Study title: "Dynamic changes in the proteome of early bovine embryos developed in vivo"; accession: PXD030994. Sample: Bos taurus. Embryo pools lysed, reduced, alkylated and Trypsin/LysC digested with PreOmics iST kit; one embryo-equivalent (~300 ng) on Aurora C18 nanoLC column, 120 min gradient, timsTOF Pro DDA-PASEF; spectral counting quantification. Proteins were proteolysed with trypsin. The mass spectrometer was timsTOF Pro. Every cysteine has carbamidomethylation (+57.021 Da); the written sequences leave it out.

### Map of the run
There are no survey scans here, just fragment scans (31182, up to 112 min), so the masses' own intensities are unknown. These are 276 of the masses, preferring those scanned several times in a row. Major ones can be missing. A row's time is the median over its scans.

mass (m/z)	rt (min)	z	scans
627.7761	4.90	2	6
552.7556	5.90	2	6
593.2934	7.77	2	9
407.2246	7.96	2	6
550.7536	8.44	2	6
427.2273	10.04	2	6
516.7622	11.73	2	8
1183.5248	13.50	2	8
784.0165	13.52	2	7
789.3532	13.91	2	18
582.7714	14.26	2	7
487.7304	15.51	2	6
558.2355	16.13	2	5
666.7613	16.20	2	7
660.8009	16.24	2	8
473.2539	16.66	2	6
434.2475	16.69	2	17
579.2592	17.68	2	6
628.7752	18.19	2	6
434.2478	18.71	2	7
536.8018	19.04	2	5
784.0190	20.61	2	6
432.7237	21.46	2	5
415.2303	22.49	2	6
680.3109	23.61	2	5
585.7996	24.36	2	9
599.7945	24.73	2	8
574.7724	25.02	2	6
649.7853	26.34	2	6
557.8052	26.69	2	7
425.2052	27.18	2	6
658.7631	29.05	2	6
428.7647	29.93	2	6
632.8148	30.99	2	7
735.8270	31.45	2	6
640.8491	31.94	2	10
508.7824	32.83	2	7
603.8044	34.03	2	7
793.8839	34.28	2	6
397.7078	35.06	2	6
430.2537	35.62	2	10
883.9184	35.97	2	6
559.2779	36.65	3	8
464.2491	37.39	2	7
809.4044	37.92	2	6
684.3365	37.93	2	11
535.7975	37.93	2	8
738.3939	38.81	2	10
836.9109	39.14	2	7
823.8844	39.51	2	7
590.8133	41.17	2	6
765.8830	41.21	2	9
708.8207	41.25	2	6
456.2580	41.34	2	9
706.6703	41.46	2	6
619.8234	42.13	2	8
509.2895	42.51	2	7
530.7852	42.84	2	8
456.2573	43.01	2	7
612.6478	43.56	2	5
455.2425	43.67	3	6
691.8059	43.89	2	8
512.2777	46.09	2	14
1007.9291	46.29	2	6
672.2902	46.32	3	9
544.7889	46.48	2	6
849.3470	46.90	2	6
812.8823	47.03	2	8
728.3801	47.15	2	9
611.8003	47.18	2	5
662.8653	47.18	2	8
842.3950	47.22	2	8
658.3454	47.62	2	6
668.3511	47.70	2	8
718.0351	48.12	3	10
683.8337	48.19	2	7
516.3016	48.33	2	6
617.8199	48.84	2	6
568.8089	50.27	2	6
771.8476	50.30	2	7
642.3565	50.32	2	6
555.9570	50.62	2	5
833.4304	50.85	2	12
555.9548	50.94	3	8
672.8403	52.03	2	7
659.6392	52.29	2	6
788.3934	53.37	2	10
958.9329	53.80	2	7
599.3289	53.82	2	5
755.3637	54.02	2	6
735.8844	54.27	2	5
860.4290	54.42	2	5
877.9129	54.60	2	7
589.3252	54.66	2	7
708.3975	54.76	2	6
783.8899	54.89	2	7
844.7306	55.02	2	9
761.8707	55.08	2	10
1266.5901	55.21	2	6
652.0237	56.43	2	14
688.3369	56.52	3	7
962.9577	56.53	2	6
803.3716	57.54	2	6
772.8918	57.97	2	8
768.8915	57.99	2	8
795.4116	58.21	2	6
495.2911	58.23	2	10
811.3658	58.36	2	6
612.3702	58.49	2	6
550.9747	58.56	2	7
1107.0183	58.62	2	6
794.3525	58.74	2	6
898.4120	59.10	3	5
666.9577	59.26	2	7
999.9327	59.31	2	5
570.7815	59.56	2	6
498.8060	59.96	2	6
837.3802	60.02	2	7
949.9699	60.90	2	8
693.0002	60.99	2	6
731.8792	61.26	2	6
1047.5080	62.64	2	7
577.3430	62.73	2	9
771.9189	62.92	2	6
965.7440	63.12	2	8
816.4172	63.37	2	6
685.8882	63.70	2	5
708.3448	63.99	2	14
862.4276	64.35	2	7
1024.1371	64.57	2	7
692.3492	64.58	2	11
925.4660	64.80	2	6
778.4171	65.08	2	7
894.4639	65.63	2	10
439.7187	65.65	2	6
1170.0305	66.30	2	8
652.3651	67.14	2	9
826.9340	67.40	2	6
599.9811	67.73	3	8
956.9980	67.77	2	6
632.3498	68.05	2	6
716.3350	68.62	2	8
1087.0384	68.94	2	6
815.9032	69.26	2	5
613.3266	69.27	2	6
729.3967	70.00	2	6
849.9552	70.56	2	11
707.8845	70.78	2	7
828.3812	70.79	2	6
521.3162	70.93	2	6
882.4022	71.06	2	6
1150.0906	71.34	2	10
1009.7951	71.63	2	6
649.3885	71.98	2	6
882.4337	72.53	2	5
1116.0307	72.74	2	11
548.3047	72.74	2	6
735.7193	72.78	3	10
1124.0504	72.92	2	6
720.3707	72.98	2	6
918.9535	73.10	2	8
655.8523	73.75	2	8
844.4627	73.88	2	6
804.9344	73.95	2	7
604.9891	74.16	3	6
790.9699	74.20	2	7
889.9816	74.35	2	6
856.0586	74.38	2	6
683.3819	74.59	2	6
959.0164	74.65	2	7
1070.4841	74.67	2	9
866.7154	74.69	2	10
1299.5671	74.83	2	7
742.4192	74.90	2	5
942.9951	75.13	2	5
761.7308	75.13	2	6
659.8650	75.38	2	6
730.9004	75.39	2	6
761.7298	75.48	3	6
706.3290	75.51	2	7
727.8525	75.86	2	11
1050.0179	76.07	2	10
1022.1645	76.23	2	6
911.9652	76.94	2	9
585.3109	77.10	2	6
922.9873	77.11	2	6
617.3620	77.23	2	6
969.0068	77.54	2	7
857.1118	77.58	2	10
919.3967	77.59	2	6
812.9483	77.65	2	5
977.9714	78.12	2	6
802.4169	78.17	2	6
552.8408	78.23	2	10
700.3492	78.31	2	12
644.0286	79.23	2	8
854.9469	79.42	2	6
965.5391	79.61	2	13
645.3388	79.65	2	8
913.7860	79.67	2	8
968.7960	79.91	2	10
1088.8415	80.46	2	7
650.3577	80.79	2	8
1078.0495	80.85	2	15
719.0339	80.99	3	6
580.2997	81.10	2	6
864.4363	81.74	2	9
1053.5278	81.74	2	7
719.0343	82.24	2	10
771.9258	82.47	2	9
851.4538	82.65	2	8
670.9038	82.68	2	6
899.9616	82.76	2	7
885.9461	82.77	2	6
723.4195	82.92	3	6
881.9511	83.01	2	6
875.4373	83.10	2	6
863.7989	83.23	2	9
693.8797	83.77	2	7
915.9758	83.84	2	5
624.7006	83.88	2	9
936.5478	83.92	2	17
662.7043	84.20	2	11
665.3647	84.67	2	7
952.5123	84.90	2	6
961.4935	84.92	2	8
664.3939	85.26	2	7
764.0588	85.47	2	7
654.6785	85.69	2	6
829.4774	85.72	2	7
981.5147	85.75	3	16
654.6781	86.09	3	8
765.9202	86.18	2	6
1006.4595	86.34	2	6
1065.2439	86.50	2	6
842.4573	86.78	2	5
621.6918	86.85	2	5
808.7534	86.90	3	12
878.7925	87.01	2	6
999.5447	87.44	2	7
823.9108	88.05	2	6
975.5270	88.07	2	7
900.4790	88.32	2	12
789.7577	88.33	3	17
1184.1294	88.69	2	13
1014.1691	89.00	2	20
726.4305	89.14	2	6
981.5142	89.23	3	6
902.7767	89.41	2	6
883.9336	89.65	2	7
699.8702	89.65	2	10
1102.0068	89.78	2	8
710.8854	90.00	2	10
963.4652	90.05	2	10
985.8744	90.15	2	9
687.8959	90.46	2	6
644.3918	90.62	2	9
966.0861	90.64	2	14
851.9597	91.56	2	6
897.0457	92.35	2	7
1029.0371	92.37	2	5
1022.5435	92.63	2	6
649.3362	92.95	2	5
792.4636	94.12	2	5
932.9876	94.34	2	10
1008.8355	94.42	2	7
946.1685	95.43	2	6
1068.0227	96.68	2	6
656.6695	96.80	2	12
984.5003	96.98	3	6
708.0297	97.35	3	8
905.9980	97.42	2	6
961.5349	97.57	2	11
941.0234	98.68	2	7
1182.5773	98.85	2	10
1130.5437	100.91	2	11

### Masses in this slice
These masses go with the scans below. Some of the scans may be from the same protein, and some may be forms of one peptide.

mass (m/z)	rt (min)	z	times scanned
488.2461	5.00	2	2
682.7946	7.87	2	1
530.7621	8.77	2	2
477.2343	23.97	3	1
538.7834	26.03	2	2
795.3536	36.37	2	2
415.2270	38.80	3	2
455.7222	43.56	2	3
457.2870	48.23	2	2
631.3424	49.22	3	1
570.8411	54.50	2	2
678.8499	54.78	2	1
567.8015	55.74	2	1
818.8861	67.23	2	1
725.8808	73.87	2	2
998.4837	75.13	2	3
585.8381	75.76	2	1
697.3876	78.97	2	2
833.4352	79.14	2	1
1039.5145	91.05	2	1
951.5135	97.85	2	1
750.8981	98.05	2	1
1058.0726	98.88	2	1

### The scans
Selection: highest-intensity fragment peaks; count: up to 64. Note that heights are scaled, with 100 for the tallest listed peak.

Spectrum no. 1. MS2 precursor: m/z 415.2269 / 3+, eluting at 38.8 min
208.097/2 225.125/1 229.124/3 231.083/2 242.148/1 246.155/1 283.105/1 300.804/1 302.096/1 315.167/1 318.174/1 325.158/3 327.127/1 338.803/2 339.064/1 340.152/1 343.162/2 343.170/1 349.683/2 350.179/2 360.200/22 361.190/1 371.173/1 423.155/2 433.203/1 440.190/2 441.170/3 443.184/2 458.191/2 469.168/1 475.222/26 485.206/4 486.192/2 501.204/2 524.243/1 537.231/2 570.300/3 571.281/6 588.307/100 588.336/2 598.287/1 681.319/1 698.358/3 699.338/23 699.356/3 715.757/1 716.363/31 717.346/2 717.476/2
Proposed sequence: no peptide assigned

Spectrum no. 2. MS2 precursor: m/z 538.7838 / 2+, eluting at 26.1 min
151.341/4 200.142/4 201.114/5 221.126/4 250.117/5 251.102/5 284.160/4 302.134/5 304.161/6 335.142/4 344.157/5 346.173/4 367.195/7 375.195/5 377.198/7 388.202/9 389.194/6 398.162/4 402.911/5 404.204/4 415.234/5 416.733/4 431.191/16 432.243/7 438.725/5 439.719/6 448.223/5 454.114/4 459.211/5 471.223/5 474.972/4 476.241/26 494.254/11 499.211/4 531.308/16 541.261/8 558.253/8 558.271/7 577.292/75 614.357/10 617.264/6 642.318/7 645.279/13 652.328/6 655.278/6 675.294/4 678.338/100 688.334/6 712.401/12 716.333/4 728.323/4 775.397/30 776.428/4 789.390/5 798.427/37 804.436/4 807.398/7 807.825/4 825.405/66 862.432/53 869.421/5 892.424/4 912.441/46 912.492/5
Proposed sequence: TISPM(+15.99)VVDAK (0.99)
From: Vinculin (VCL, A0ABI0NNT6)
Ion assignments:
* 432.243 = y4
* 531.308 = y5
* 678.338 = y6
* 775.397 = y7
* 388.202 = y7^2
* 862.432 = y8
* 798.427 = y8-CH4SO
* 284.160 = b3-H2O
* 912.441 = b9-H2O
* 431.191 = internal SPM(+15.99)V
* 558.253 = internal PM(+15.99)VVD

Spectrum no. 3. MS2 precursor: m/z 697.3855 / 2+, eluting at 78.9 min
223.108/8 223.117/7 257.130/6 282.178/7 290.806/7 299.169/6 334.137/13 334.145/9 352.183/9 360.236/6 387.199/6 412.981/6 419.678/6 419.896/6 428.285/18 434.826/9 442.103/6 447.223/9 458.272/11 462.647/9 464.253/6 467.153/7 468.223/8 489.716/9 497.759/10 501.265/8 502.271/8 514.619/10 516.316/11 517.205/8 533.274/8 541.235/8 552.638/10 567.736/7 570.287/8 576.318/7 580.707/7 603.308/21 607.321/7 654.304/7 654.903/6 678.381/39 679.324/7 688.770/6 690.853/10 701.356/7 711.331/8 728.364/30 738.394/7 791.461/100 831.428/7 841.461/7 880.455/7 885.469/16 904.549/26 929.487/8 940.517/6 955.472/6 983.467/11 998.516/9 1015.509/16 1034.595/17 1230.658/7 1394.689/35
Proposed sequence: GVGFELLYSPAIK (0.90)
From: Ribonuclease P protein subunit p30 (RPP30, Q3SZ21)
Ion assignments:
* 428.285 = y4
* 678.381 = y6
* 791.461 = y7
* 904.549 = y8
* 603.308 = b6
* 282.178 = internal PAI
* 334.137 = internal GFE
* 447.223 = internal GFEL

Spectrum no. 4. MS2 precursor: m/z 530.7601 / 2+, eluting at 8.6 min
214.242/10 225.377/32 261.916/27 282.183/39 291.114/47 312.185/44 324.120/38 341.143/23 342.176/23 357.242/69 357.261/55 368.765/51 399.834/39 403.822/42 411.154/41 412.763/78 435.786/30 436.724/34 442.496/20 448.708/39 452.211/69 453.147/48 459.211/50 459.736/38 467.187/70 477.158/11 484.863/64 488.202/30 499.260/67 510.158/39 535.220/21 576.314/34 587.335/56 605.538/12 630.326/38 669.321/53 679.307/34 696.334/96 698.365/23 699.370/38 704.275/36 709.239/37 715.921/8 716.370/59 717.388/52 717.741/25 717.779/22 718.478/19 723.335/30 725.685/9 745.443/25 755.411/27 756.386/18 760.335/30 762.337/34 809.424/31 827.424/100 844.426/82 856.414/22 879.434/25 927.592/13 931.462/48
Proposed sequence: ESQETEPLK (0.99)
From: Monocarboxylate transporter 2 (SLC16A7, Q2EF45)
Ion assignments:
* 357.242 = y3
* 587.335 = y5
* 716.370 = y6
* 844.426 = y7
* 931.462 = y8
* 704.275 = b6
* 698.365 = y6-H2O
* 699.370 = y6-NH3
* 827.424 = y7-NH3

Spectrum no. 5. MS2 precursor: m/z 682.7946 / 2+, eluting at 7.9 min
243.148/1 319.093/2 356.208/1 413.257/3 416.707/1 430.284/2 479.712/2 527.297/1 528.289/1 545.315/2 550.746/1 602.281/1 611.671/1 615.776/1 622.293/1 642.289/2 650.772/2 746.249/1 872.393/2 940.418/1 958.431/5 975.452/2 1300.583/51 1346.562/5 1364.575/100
Proposed sequence: (+42.01)-M(+15.99)EASGGGGDDRVR (0.90)
From: Vesicle-associated membrane protein 8 (VAMP8, Q3T0Y8)
Ion assignments:
* 430.284 = y3
* 545.315 = y4
* 975.452 = y10
* 319.093 = b2
* 413.257 = y3-NH3
* 527.297 = y4-H2O
* 528.289 = y4-NH3
* 958.431 = y10-NH3
* 479.712 = y10-NH3^2

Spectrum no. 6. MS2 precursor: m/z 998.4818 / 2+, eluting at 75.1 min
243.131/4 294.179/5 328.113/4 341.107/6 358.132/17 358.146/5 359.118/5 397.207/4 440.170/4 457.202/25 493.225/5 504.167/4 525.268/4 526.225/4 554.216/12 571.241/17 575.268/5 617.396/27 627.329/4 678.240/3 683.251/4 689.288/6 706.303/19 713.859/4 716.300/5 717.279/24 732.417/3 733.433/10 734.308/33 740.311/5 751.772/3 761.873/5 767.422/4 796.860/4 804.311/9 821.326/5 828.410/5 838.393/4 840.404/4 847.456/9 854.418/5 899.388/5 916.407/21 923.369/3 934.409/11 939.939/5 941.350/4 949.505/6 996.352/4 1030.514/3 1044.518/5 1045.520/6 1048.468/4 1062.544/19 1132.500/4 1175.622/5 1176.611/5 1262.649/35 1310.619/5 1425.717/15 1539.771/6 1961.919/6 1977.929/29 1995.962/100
Proposed sequence: NDQVNYSLNTDDPLIFK (0.99)
From: Adenosine deaminase (ADA, P56658)
Ion assignments:
* 294.179 = y2
* 617.396 = y5
* 732.417 = y6
* 847.456 = y7
* 1062.544 = y9
* 1175.622 = y10
* 1262.649 = y11
* 1425.717 = y12
* 1539.771 = y13
* 358.132 = b3
* 457.202 = b4
* 571.241 = b5
* 734.308 = b6
* 821.326 = b7
* 934.409 = b8
* 1048.468 = b9
* 1044.518 = y9-H2O
* 1045.520 = y9-NH3
* 761.873 = y13-NH3^2
* 341.107 = b3-NH3
* 440.170 = b4-NH3
* 554.216 = b5-NH3
* 716.300 = b6-H2O
* 717.279 = b6-NH3
* 804.311 = b7-NH3
* 916.407 = b8-H2O
* 1132.500 = b10-NH3
* 1995.962 = prec
* 328.113 = internal DDP

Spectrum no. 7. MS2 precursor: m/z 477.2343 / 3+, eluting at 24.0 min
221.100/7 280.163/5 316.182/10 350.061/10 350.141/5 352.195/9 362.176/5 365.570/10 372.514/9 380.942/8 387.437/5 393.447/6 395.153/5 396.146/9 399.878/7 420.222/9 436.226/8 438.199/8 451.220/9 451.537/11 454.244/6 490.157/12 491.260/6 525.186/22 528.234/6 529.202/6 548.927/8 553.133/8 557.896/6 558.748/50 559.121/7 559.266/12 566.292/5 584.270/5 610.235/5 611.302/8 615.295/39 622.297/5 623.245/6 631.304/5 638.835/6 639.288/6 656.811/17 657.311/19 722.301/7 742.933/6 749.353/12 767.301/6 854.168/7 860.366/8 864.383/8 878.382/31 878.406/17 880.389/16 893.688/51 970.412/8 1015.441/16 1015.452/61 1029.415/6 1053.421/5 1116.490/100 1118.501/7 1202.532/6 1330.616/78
Proposed sequence: VTLTHEEEACLK (0.99)
From: L-lactate dehydrogenase A chain (LDHA, P19858)
Ion assignments:
* 420.222 = y3
* 491.260 = y4
* 749.353 = y6
* 878.382 = y7
* 1015.452 = y8
* 1116.490 = y9
* 558.748 = y9^2
* 615.295 = y10^2
* 1330.616 = y11
* 860.366 = y7-H2O
* 656.811 = y11-H2O^2
* 657.311 = y11-NH3^2
* 316.182 = internal TLT
* 352.195 = internal LTH
* 396.146 = internal HEE
* 490.157 = internal EEAC
* 525.186 = internal HEEE

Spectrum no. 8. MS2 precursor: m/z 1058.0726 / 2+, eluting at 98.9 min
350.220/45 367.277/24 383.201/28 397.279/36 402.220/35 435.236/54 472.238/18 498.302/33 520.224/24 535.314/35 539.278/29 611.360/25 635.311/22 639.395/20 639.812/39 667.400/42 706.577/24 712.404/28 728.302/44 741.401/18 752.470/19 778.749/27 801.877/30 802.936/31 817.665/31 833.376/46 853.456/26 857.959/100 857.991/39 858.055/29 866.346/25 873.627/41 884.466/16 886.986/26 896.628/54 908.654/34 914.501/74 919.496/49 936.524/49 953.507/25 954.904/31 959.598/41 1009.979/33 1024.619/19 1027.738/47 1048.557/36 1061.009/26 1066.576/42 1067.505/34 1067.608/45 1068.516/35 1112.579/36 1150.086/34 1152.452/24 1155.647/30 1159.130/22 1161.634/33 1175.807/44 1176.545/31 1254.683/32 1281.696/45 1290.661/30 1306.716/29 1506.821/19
Proposed sequence: TWLPITIEIEGSLQVLM(+15.99)R (0.99)
From: T-cell leukemia/lymphoma protein 1A (TCL1A, E1BB92)
Ion assignments:
* 435.236 = y3
* 919.496 = y8
* 1048.557 = y9
* 1161.634 = y10
* 1290.661 = y11
* 857.959 = y15^2
* 914.501 = y16^2
* 611.360 = b5
* 712.404 = b6
* 1067.608 = b9
* 383.201 = b3-H2O
* 936.524 = b8-H2O
* 667.400 = internal PITIEI

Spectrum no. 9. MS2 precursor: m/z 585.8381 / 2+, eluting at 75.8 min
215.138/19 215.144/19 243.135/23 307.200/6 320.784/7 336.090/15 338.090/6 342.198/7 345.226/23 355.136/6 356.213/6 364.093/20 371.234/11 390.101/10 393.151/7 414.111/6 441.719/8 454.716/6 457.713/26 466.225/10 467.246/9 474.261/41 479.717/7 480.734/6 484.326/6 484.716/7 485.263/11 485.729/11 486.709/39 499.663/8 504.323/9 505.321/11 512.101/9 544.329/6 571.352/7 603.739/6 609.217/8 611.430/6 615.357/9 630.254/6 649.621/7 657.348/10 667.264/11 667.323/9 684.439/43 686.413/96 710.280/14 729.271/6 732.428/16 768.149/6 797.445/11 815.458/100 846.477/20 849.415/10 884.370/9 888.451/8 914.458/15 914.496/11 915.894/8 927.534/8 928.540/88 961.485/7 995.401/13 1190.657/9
Proposed sequence: EILEVLEAVR (0.99)
From: Kinesin-like protein KIF15 (KIF15, A0AAA9T2V7)
Ion assignments:
* 345.226 = y3
* 474.261 = y4
* 686.413 = y6
* 815.458 = y7
* 928.540 = y8
* 243.135 = b2
* 356.213 = b3
* 485.263 = b4
* 797.445 = y7-H2O
* 467.246 = b4-H2O
* 215.138 = a2
* 342.198 = internal LEV

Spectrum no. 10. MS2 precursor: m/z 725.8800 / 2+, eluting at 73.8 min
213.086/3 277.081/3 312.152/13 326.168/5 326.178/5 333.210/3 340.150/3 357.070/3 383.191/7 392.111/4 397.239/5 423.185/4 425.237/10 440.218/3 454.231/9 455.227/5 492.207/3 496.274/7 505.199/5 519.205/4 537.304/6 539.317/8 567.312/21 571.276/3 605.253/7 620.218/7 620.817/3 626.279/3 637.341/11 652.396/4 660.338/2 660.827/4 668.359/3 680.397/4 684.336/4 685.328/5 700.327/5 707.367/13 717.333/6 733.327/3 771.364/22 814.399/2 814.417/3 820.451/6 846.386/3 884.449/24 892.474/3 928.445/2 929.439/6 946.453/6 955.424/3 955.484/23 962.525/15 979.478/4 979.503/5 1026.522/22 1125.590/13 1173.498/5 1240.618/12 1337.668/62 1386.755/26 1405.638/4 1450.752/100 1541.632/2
Proposed sequence: IPDVAALSM(+15.99)GFSVK (0.99)
From: Renin receptor (ATP6AP2, P81134)
Ion assignments:
* 333.210 = y3
* 537.304 = y5
* 684.336 = y6
* 771.364 = y7
* 884.449 = y8
* 955.484 = y9
* 1026.522 = y10
* 1125.590 = y11
* 1240.618 = y12
* 620.817 = y12^2
* 1337.668 = y13
* 326.168 = b3
* 425.237 = b4
* 496.274 = b5
* 567.312 = b6
* 680.397 = b7
* 707.367 = y7-CH4SO
* 820.451 = y8-CH4SO
* 962.525 = y10-CH4SO
* 660.338 = y13-H2O^2
* 660.827 = y13-NH3^2
* 397.239 = a4
* 539.317 = a6
* 652.396 = a7
* 1450.752 = prec
* 213.086 = internal PD
* 312.152 = internal PDV
* 383.191 = internal PDVA

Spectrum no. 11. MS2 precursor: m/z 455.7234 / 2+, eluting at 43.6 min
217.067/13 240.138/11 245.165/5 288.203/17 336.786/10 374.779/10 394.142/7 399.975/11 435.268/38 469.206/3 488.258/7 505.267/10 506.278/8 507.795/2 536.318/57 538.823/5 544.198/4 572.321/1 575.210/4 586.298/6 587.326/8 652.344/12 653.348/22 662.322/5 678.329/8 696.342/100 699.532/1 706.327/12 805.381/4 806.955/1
Proposed sequence: DVCTFLR (0.98)
From: Cytochrome c1, heme protein, mitochondrial (CYC1, P00125)
Ion assignments:
* 288.203 = y2
* 435.268 = y3
* 536.318 = y4
* 696.342 = y5
* 678.329 = y5-H2O

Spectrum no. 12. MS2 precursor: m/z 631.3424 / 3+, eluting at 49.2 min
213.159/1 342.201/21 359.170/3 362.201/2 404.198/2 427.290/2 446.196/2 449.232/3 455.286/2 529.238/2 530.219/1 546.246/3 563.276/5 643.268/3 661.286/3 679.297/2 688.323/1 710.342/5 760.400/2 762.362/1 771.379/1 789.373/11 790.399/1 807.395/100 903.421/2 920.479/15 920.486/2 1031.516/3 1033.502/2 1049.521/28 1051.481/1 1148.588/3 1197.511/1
Proposed sequence: unknown
Several fragments fit a peptide of similar m/z: IVEIPFNSTNK (2+, m/z 631.34): b2 213.159, b3 342.201, y3 362.201, y4 449.232, b4 455.286, y5 563.276, y6 710.342, y7 807.395, y8 920.486, y9 1049.521, y10 1148.588

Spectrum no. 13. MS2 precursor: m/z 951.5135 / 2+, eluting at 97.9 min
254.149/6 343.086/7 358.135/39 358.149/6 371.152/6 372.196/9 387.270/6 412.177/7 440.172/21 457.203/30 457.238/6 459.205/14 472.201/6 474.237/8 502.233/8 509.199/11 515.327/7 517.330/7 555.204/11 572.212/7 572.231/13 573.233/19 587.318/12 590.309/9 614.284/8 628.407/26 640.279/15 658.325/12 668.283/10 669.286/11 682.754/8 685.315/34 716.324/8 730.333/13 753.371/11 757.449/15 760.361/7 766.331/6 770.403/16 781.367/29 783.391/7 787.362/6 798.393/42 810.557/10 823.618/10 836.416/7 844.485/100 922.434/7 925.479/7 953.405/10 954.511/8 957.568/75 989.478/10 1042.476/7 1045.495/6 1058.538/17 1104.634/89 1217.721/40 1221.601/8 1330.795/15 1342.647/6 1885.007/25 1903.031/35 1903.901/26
Proposed sequence: NNEVDLLFLSELQVLR (0.99)
From: Renin receptor (ATP6AP2, P81134)
Ion assignments:
* 387.270 = y3
* 515.327 = y4
* 628.407 = y5
* 757.449 = y6
* 844.485 = y7
* 957.568 = y8
* 1104.634 = y9
* 1217.721 = y10
* 1330.795 = y11
* 358.135 = b3
* 457.203 = b4
* 572.231 = b5
* 685.315 = b6
* 798.393 = b7
* 1058.538 = b9
* 440.172 = b4-NH3
* 555.204 = b5-NH3
* 668.283 = b6-NH3
* 781.367 = b7-NH3
* 770.403 = a7

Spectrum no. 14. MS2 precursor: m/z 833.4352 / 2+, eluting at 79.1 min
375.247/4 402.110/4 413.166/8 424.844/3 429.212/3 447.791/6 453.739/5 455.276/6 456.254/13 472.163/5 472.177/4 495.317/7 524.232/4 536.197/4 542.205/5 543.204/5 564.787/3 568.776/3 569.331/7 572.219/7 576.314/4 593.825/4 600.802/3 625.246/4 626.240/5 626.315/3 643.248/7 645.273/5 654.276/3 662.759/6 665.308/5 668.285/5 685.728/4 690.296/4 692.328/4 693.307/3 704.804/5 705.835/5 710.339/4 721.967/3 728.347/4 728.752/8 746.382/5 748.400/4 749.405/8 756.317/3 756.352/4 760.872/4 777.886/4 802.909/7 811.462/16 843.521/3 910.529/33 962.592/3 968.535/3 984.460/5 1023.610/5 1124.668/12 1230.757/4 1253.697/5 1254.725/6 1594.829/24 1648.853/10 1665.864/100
Proposed sequence: APDEETLVELLTHAK (0.99)
From: Peptidyl-tRNA hydrolase 2, mitochondrial (PTRH2, Q3ZBL5)
Ion assignments:
* 456.254 = y4
* 569.331 = y5
* 811.462 = y7
* 910.529 = y8
* 1023.610 = y9
* 1124.668 = y10
* 1253.697 = y11
* 749.405 = y13^2
* 1594.829 = y14
* 413.166 = b4
* 542.205 = b5
* 643.248 = b6
* 756.352 = b7
* 984.460 = b9
* 625.246 = b6-H2O
* 728.347 = a7
* 1665.864 = prec
* 572.219 = internal PDEET

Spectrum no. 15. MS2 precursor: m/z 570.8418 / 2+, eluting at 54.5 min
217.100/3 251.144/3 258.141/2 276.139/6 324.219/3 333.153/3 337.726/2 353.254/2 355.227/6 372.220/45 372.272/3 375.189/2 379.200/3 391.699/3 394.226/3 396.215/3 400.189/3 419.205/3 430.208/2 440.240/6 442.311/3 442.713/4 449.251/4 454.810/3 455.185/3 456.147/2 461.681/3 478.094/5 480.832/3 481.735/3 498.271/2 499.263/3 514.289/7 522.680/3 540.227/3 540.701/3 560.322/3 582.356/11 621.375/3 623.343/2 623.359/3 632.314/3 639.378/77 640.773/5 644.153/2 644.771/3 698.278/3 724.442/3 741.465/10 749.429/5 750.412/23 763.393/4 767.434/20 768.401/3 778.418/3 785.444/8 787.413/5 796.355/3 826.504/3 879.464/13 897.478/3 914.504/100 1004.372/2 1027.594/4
Proposed sequence: LIFQGPLPQK (0.99)
From: Sialate O-acetylesterase (SIAE, F1N0F2)
Ion assignments:
* 372.220 = y3
* 582.356 = y5
* 639.378 = y6
* 767.434 = y7
* 914.504 = y8
* 1027.594 = y9
* 258.141 = y2-NH3
* 750.412 = y7-NH3
* 897.478 = y8-NH3
* 333.153 = internal FQG
* 430.208 = internal FQGP

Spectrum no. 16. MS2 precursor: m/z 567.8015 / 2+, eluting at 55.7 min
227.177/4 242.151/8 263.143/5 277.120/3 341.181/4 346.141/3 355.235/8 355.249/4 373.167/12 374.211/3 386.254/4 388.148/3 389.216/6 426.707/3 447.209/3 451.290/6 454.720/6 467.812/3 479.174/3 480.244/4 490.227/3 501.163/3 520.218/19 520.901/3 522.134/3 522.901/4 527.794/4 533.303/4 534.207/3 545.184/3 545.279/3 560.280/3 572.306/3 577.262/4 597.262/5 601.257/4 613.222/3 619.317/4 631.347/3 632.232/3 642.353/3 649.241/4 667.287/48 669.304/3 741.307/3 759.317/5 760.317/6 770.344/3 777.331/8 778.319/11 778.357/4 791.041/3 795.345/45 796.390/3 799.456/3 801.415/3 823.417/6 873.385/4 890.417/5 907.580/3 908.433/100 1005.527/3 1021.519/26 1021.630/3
Proposed sequence: LLLQFEEDK (0.99)
From: Kinesin-like protein KIF15 (KIF15, A0AAA9T2V7)
Ion assignments:
* 520.218 = y4
* 667.287 = y5
* 795.345 = y6
* 908.433 = y7
* 454.720 = y7^2
* 1021.519 = y8
* 227.177 = b2
* 373.167 = y3-H2O
* 777.331 = y6-H2O
* 778.319 = y6-NH3
* 890.417 = y7-H2O
* 451.290 = b4-NH3
* 242.151 = internal LQ
* 389.216 = internal LQF

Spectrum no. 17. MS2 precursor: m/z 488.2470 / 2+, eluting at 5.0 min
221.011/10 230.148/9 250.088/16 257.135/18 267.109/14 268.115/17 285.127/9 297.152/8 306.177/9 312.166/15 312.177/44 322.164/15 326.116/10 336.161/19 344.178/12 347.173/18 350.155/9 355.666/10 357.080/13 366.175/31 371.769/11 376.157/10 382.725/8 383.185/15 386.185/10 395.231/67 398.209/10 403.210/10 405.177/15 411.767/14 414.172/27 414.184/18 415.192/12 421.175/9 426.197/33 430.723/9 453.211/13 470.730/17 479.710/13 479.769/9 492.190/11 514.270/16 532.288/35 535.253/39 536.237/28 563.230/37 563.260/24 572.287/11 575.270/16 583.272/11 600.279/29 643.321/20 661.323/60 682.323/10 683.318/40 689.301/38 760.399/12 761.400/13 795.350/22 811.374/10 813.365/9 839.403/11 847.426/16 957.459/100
Proposed sequence: QSVEHFTK (0.99)
From: Basic leucine zipper and W2 domains 1 (BZW1, A0AAA9TEV8)
Ion assignments:
* 395.231 = y3
* 532.288 = y4
* 661.323 = y5
* 760.399 = y6
* 847.426 = y7
* 415.192 = b7^2
* 230.148 = y2-H2O
* 514.270 = y4-H2O
* 643.321 = y5-H2O
* 322.164 = y5-H2O^2
* 297.152 = b3-H2O
* 426.197 = b4-H2O
* 563.260 = b5-H2O
* 355.666 = b6-H2O^2
* 811.374 = b7-H2O
* 366.175 = internal VEH
* 453.211 = internal SVEH

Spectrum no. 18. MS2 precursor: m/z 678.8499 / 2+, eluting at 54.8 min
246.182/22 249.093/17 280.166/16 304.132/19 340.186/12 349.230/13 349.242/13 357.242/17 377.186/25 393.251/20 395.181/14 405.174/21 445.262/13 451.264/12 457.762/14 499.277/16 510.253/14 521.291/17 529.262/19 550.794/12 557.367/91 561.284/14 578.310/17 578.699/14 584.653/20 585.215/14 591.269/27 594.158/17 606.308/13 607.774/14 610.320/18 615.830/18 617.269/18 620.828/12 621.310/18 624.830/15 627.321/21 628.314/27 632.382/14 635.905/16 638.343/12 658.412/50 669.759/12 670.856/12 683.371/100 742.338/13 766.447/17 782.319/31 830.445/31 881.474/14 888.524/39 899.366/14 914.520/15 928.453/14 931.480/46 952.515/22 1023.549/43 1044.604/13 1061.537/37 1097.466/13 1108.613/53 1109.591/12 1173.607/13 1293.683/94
Proposed sequence: TM(+15.99)GVM(+15.99)FTPLTVK (0.99)
From: Eukaryotic translation initiation factor 3 subunit F (EIF3F, E1BLZ8)
Ion assignments:
* 246.182 = y2
* 557.367 = y5
* 658.412 = y6
* 952.515 = y8
* 1108.613 = y10
* 628.314 = y11^2
* 249.093 = b2
* 405.174 = b4
* 888.524 = y8-CH4SO
* 1044.604 = y10-CH4SO
* 782.319 = b7-H2O
* 377.186 = a4
* 304.132 = internal M(+15.99)GV

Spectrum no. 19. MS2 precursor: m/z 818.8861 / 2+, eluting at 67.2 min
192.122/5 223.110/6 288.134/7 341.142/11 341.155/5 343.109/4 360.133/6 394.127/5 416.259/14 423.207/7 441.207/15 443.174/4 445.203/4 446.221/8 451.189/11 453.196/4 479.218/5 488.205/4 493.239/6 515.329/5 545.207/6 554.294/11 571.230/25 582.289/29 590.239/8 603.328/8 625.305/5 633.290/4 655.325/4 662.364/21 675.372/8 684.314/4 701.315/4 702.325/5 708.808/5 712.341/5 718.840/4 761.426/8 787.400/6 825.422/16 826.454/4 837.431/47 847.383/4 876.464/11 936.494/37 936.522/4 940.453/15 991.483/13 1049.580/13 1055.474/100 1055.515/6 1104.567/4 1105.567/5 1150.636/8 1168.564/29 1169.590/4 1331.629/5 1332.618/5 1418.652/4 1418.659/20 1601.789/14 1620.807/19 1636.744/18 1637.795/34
Proposed sequence: FASYIDDYM(+15.99)VLQR (0.99)
From: Sialate O-acetylesterase (SIAE, F1N0F2)
Ion assignments:
* 416.259 = y3
* 515.329 = y4
* 662.364 = y5
* 825.422 = y6
* 940.453 = y7
* 1055.474 = y8
* 1168.564 = y9
* 1331.629 = y10
* 1418.659 = y11
* 582.289 = b5
* 761.426 = y6-CH4SO
* 991.483 = y8-CH4SO
* 1104.567 = y9-CH4SO
* 701.315 = y11-NH3^2
* 288.134 = b3-H2O
* 554.294 = a5
* 394.127 = internal DDY
* 1105.567 = y9-CH4SO iso1
Looks chimeric with: AGTEETIVYADIDLK (2+, m/z 819.41): b7 702.325, y7 837.431, y9 1049.580, y10 1150.636

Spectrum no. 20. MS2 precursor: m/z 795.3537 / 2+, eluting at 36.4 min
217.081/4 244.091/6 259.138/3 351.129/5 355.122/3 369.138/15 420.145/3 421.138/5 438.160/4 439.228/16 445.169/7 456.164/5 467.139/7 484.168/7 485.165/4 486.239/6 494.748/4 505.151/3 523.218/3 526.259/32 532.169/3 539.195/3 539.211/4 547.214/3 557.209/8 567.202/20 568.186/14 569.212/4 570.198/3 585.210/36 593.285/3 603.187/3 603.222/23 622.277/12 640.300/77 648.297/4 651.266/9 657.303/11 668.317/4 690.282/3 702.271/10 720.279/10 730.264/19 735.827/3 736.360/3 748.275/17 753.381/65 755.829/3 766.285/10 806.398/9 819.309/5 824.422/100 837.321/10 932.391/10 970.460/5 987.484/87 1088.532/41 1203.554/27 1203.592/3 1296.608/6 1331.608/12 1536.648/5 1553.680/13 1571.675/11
Proposed sequence: EEQDTYALNSYTR (0.99)
From: Acetyl-CoA acetyltransferase, mitochondrial (ACAT1, Q29RZ0)
Ion assignments:
* 439.228 = y3
* 526.259 = y4
* 640.300 = y5
* 753.381 = y6
* 824.422 = y7
* 987.484 = y8
* 1088.532 = y9
* 1203.554 = y10
* 1331.608 = y11
* 603.222 = b5
* 766.285 = b6
* 837.321 = b7
* 259.138 = y2-NH3
* 736.360 = y6-NH3
* 970.460 = y8-NH3
* 657.303 = y11-H2O^2
* 369.138 = b3-H2O
* 484.168 = b4-H2O
* 585.210 = b5-H2O
* 748.275 = b6-H2O
* 819.309 = b7-H2O
* 932.391 = b8-H2O
* 217.081 = internal DT
* 244.091 = internal QD

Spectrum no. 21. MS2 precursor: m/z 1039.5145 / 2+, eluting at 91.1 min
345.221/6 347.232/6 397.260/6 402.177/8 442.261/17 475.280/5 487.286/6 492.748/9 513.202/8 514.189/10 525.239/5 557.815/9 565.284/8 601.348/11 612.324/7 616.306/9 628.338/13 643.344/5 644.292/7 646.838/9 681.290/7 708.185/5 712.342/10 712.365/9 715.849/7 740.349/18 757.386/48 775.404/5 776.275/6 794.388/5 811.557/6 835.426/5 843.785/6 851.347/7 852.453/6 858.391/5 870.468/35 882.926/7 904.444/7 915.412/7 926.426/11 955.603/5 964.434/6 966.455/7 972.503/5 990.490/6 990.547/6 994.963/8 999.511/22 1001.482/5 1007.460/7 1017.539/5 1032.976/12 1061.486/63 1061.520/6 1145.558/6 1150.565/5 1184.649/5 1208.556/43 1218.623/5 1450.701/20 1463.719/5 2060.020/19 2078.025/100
Proposed sequence: ILTNWEIFPLDM(+15.99)EDAVR (0.99)
From: Beta-galactosidase (GLB1, Q58D55)
Ion assignments:
* 345.221 = y3
* 851.347 = y7
* 964.434 = y8
* 1061.486 = y9
* 1208.556 = y10
* 1450.701 = y12
* 926.426 = y15^2
* 442.261 = b4
* 628.338 = b5
* 757.386 = b6
* 870.468 = b7
* 1017.539 = b8
* 740.349 = b6-NH3
* 852.453 = b7-H2O
* 999.511 = b8-H2O
* 2078.025 = prec
* 402.177 = internal TNW

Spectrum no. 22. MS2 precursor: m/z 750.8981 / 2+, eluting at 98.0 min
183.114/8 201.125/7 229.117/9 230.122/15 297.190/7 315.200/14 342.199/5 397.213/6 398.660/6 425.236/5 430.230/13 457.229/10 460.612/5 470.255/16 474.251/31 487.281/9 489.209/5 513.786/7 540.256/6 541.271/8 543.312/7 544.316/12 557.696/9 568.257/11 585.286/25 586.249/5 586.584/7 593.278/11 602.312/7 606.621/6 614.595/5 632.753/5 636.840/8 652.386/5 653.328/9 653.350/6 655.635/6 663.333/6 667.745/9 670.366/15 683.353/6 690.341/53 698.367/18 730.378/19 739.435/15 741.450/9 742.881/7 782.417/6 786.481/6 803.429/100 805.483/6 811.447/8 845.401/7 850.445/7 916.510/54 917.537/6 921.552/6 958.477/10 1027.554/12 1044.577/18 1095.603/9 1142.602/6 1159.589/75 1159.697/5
Proposed sequence: DLLDQILM(+15.99)LDPAK (0.99)
From: Serine/threonine-protein kinase PRP4 homolog (PRP4K, Q08DZ2)
Ion assignments:
* 315.200 = y3
* 430.230 = y4
* 543.312 = y5
* 690.341 = y6
* 803.429 = y7
* 916.510 = y8
* 1044.577 = y9
* 1159.589 = y10
* 636.840 = y11^2
* 229.117 = b2
* 342.199 = b3
* 457.229 = b4
* 585.286 = b5
* 698.367 = b6
* 811.447 = b7
* 958.477 = b8
* 297.190 = y3-H2O
* 739.435 = y7-CH4SO
* 1027.554 = y9-NH3
* 513.786 = y9-H2O^2
* 1095.603 = y10-CH4SO
* 568.257 = b5-NH3
* 201.125 = a2
* 470.255 = internal LLDQ

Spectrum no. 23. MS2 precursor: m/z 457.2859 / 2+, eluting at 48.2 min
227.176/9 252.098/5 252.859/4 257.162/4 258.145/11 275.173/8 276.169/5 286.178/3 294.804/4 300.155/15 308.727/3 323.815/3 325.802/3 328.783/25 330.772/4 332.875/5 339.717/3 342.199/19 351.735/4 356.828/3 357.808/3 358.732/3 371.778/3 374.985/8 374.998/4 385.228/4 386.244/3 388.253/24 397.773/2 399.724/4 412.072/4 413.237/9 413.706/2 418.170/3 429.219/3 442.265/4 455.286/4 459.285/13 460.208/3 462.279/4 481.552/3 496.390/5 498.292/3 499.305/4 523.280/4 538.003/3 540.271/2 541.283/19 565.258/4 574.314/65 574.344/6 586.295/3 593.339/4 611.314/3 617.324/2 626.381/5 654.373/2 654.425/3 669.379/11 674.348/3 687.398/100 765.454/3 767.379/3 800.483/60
Proposed sequence: ILIDALQK (0.99)
From: Renin receptor (ATP6AP2, P81134)
Ion assignments:
* 275.173 = y2
* 388.253 = y3
* 459.285 = y4
* 574.314 = y5
* 687.398 = y6
* 800.483 = y7
* 227.176 = b2
* 455.286 = b4
* 258.145 = y2-NH3
* 442.265 = y4-NH3
* 669.379 = y6-H2O
* 300.155 = internal IDA
* 342.199 = internal LID
* 413.237 = internal LIDA

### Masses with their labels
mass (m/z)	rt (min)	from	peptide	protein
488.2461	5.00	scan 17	QSVEHFTK	BZW1
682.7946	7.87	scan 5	(+42.01)-M(+15.99)EASGGGGDDRVR	VAMP8
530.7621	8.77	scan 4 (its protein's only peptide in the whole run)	ESQETEPLK	SLC16A7 (rests on one peptide)
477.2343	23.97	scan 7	VTLTHEEEACLK	LDHA
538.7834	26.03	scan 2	TISPM(+15.99)VVDAK	VCL
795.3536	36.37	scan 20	EEQDTYALNSYTR	ACAT1
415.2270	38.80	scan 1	unknown	-
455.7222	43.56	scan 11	DVCTFLR	CYC1
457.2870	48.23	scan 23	ILIDALQK	ATP6AP2
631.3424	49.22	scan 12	unknown	-
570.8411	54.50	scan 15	LIFQGPLPQK	SIAE
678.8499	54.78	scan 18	TM(+15.99)GVM(+15.99)FTPLTVK	EIF3F
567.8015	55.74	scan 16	LLLQFEEDK	KIF15
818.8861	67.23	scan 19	FASYIDDYM(+15.99)VLQR	SIAE
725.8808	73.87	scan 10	IPDVAALSM(+15.99)GFSVK	ATP6AP2
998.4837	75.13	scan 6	NDQVNYSLNTDDPLIFK	ADA
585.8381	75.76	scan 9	EILEVLEAVR	KIF15
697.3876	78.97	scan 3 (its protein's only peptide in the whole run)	GVGFELLYSPAIK	RPP30 (rests on one peptide)
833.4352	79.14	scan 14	APDEETLVELLTHAK	PTRH2
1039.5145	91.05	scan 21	ILTNWEIFPLDM(+15.99)EDAVR	GLB1
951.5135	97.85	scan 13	NNEVDLLFLSELQVLR	ATP6AP2
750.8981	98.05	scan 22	DLLDQILM(+15.99)LDPAK	PRP4K
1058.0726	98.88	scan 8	TWLPITIEIEGSLQVLM(+15.99)R	TCL1A

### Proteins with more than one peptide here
- Scans 9 and 16: 2 peptides of Kinesin-like protein KIF15 (KIF15, A0AAA9T2V7). These scans cover residues 958-966 and 972-981 of its 1430 residues.
- Scans 10, 13 and 23: 3 peptides of Renin receptor (ATP6AP2, P81134). These scans cover residues 43-56, 177-192 and 240-247 of its 351 residues.
- Scans 15 and 19: 2 peptides of Sialate O-acetylesterase (SIAE, F1N0F2). These scans cover residues 167-179 and 540-549 of its 661 residues.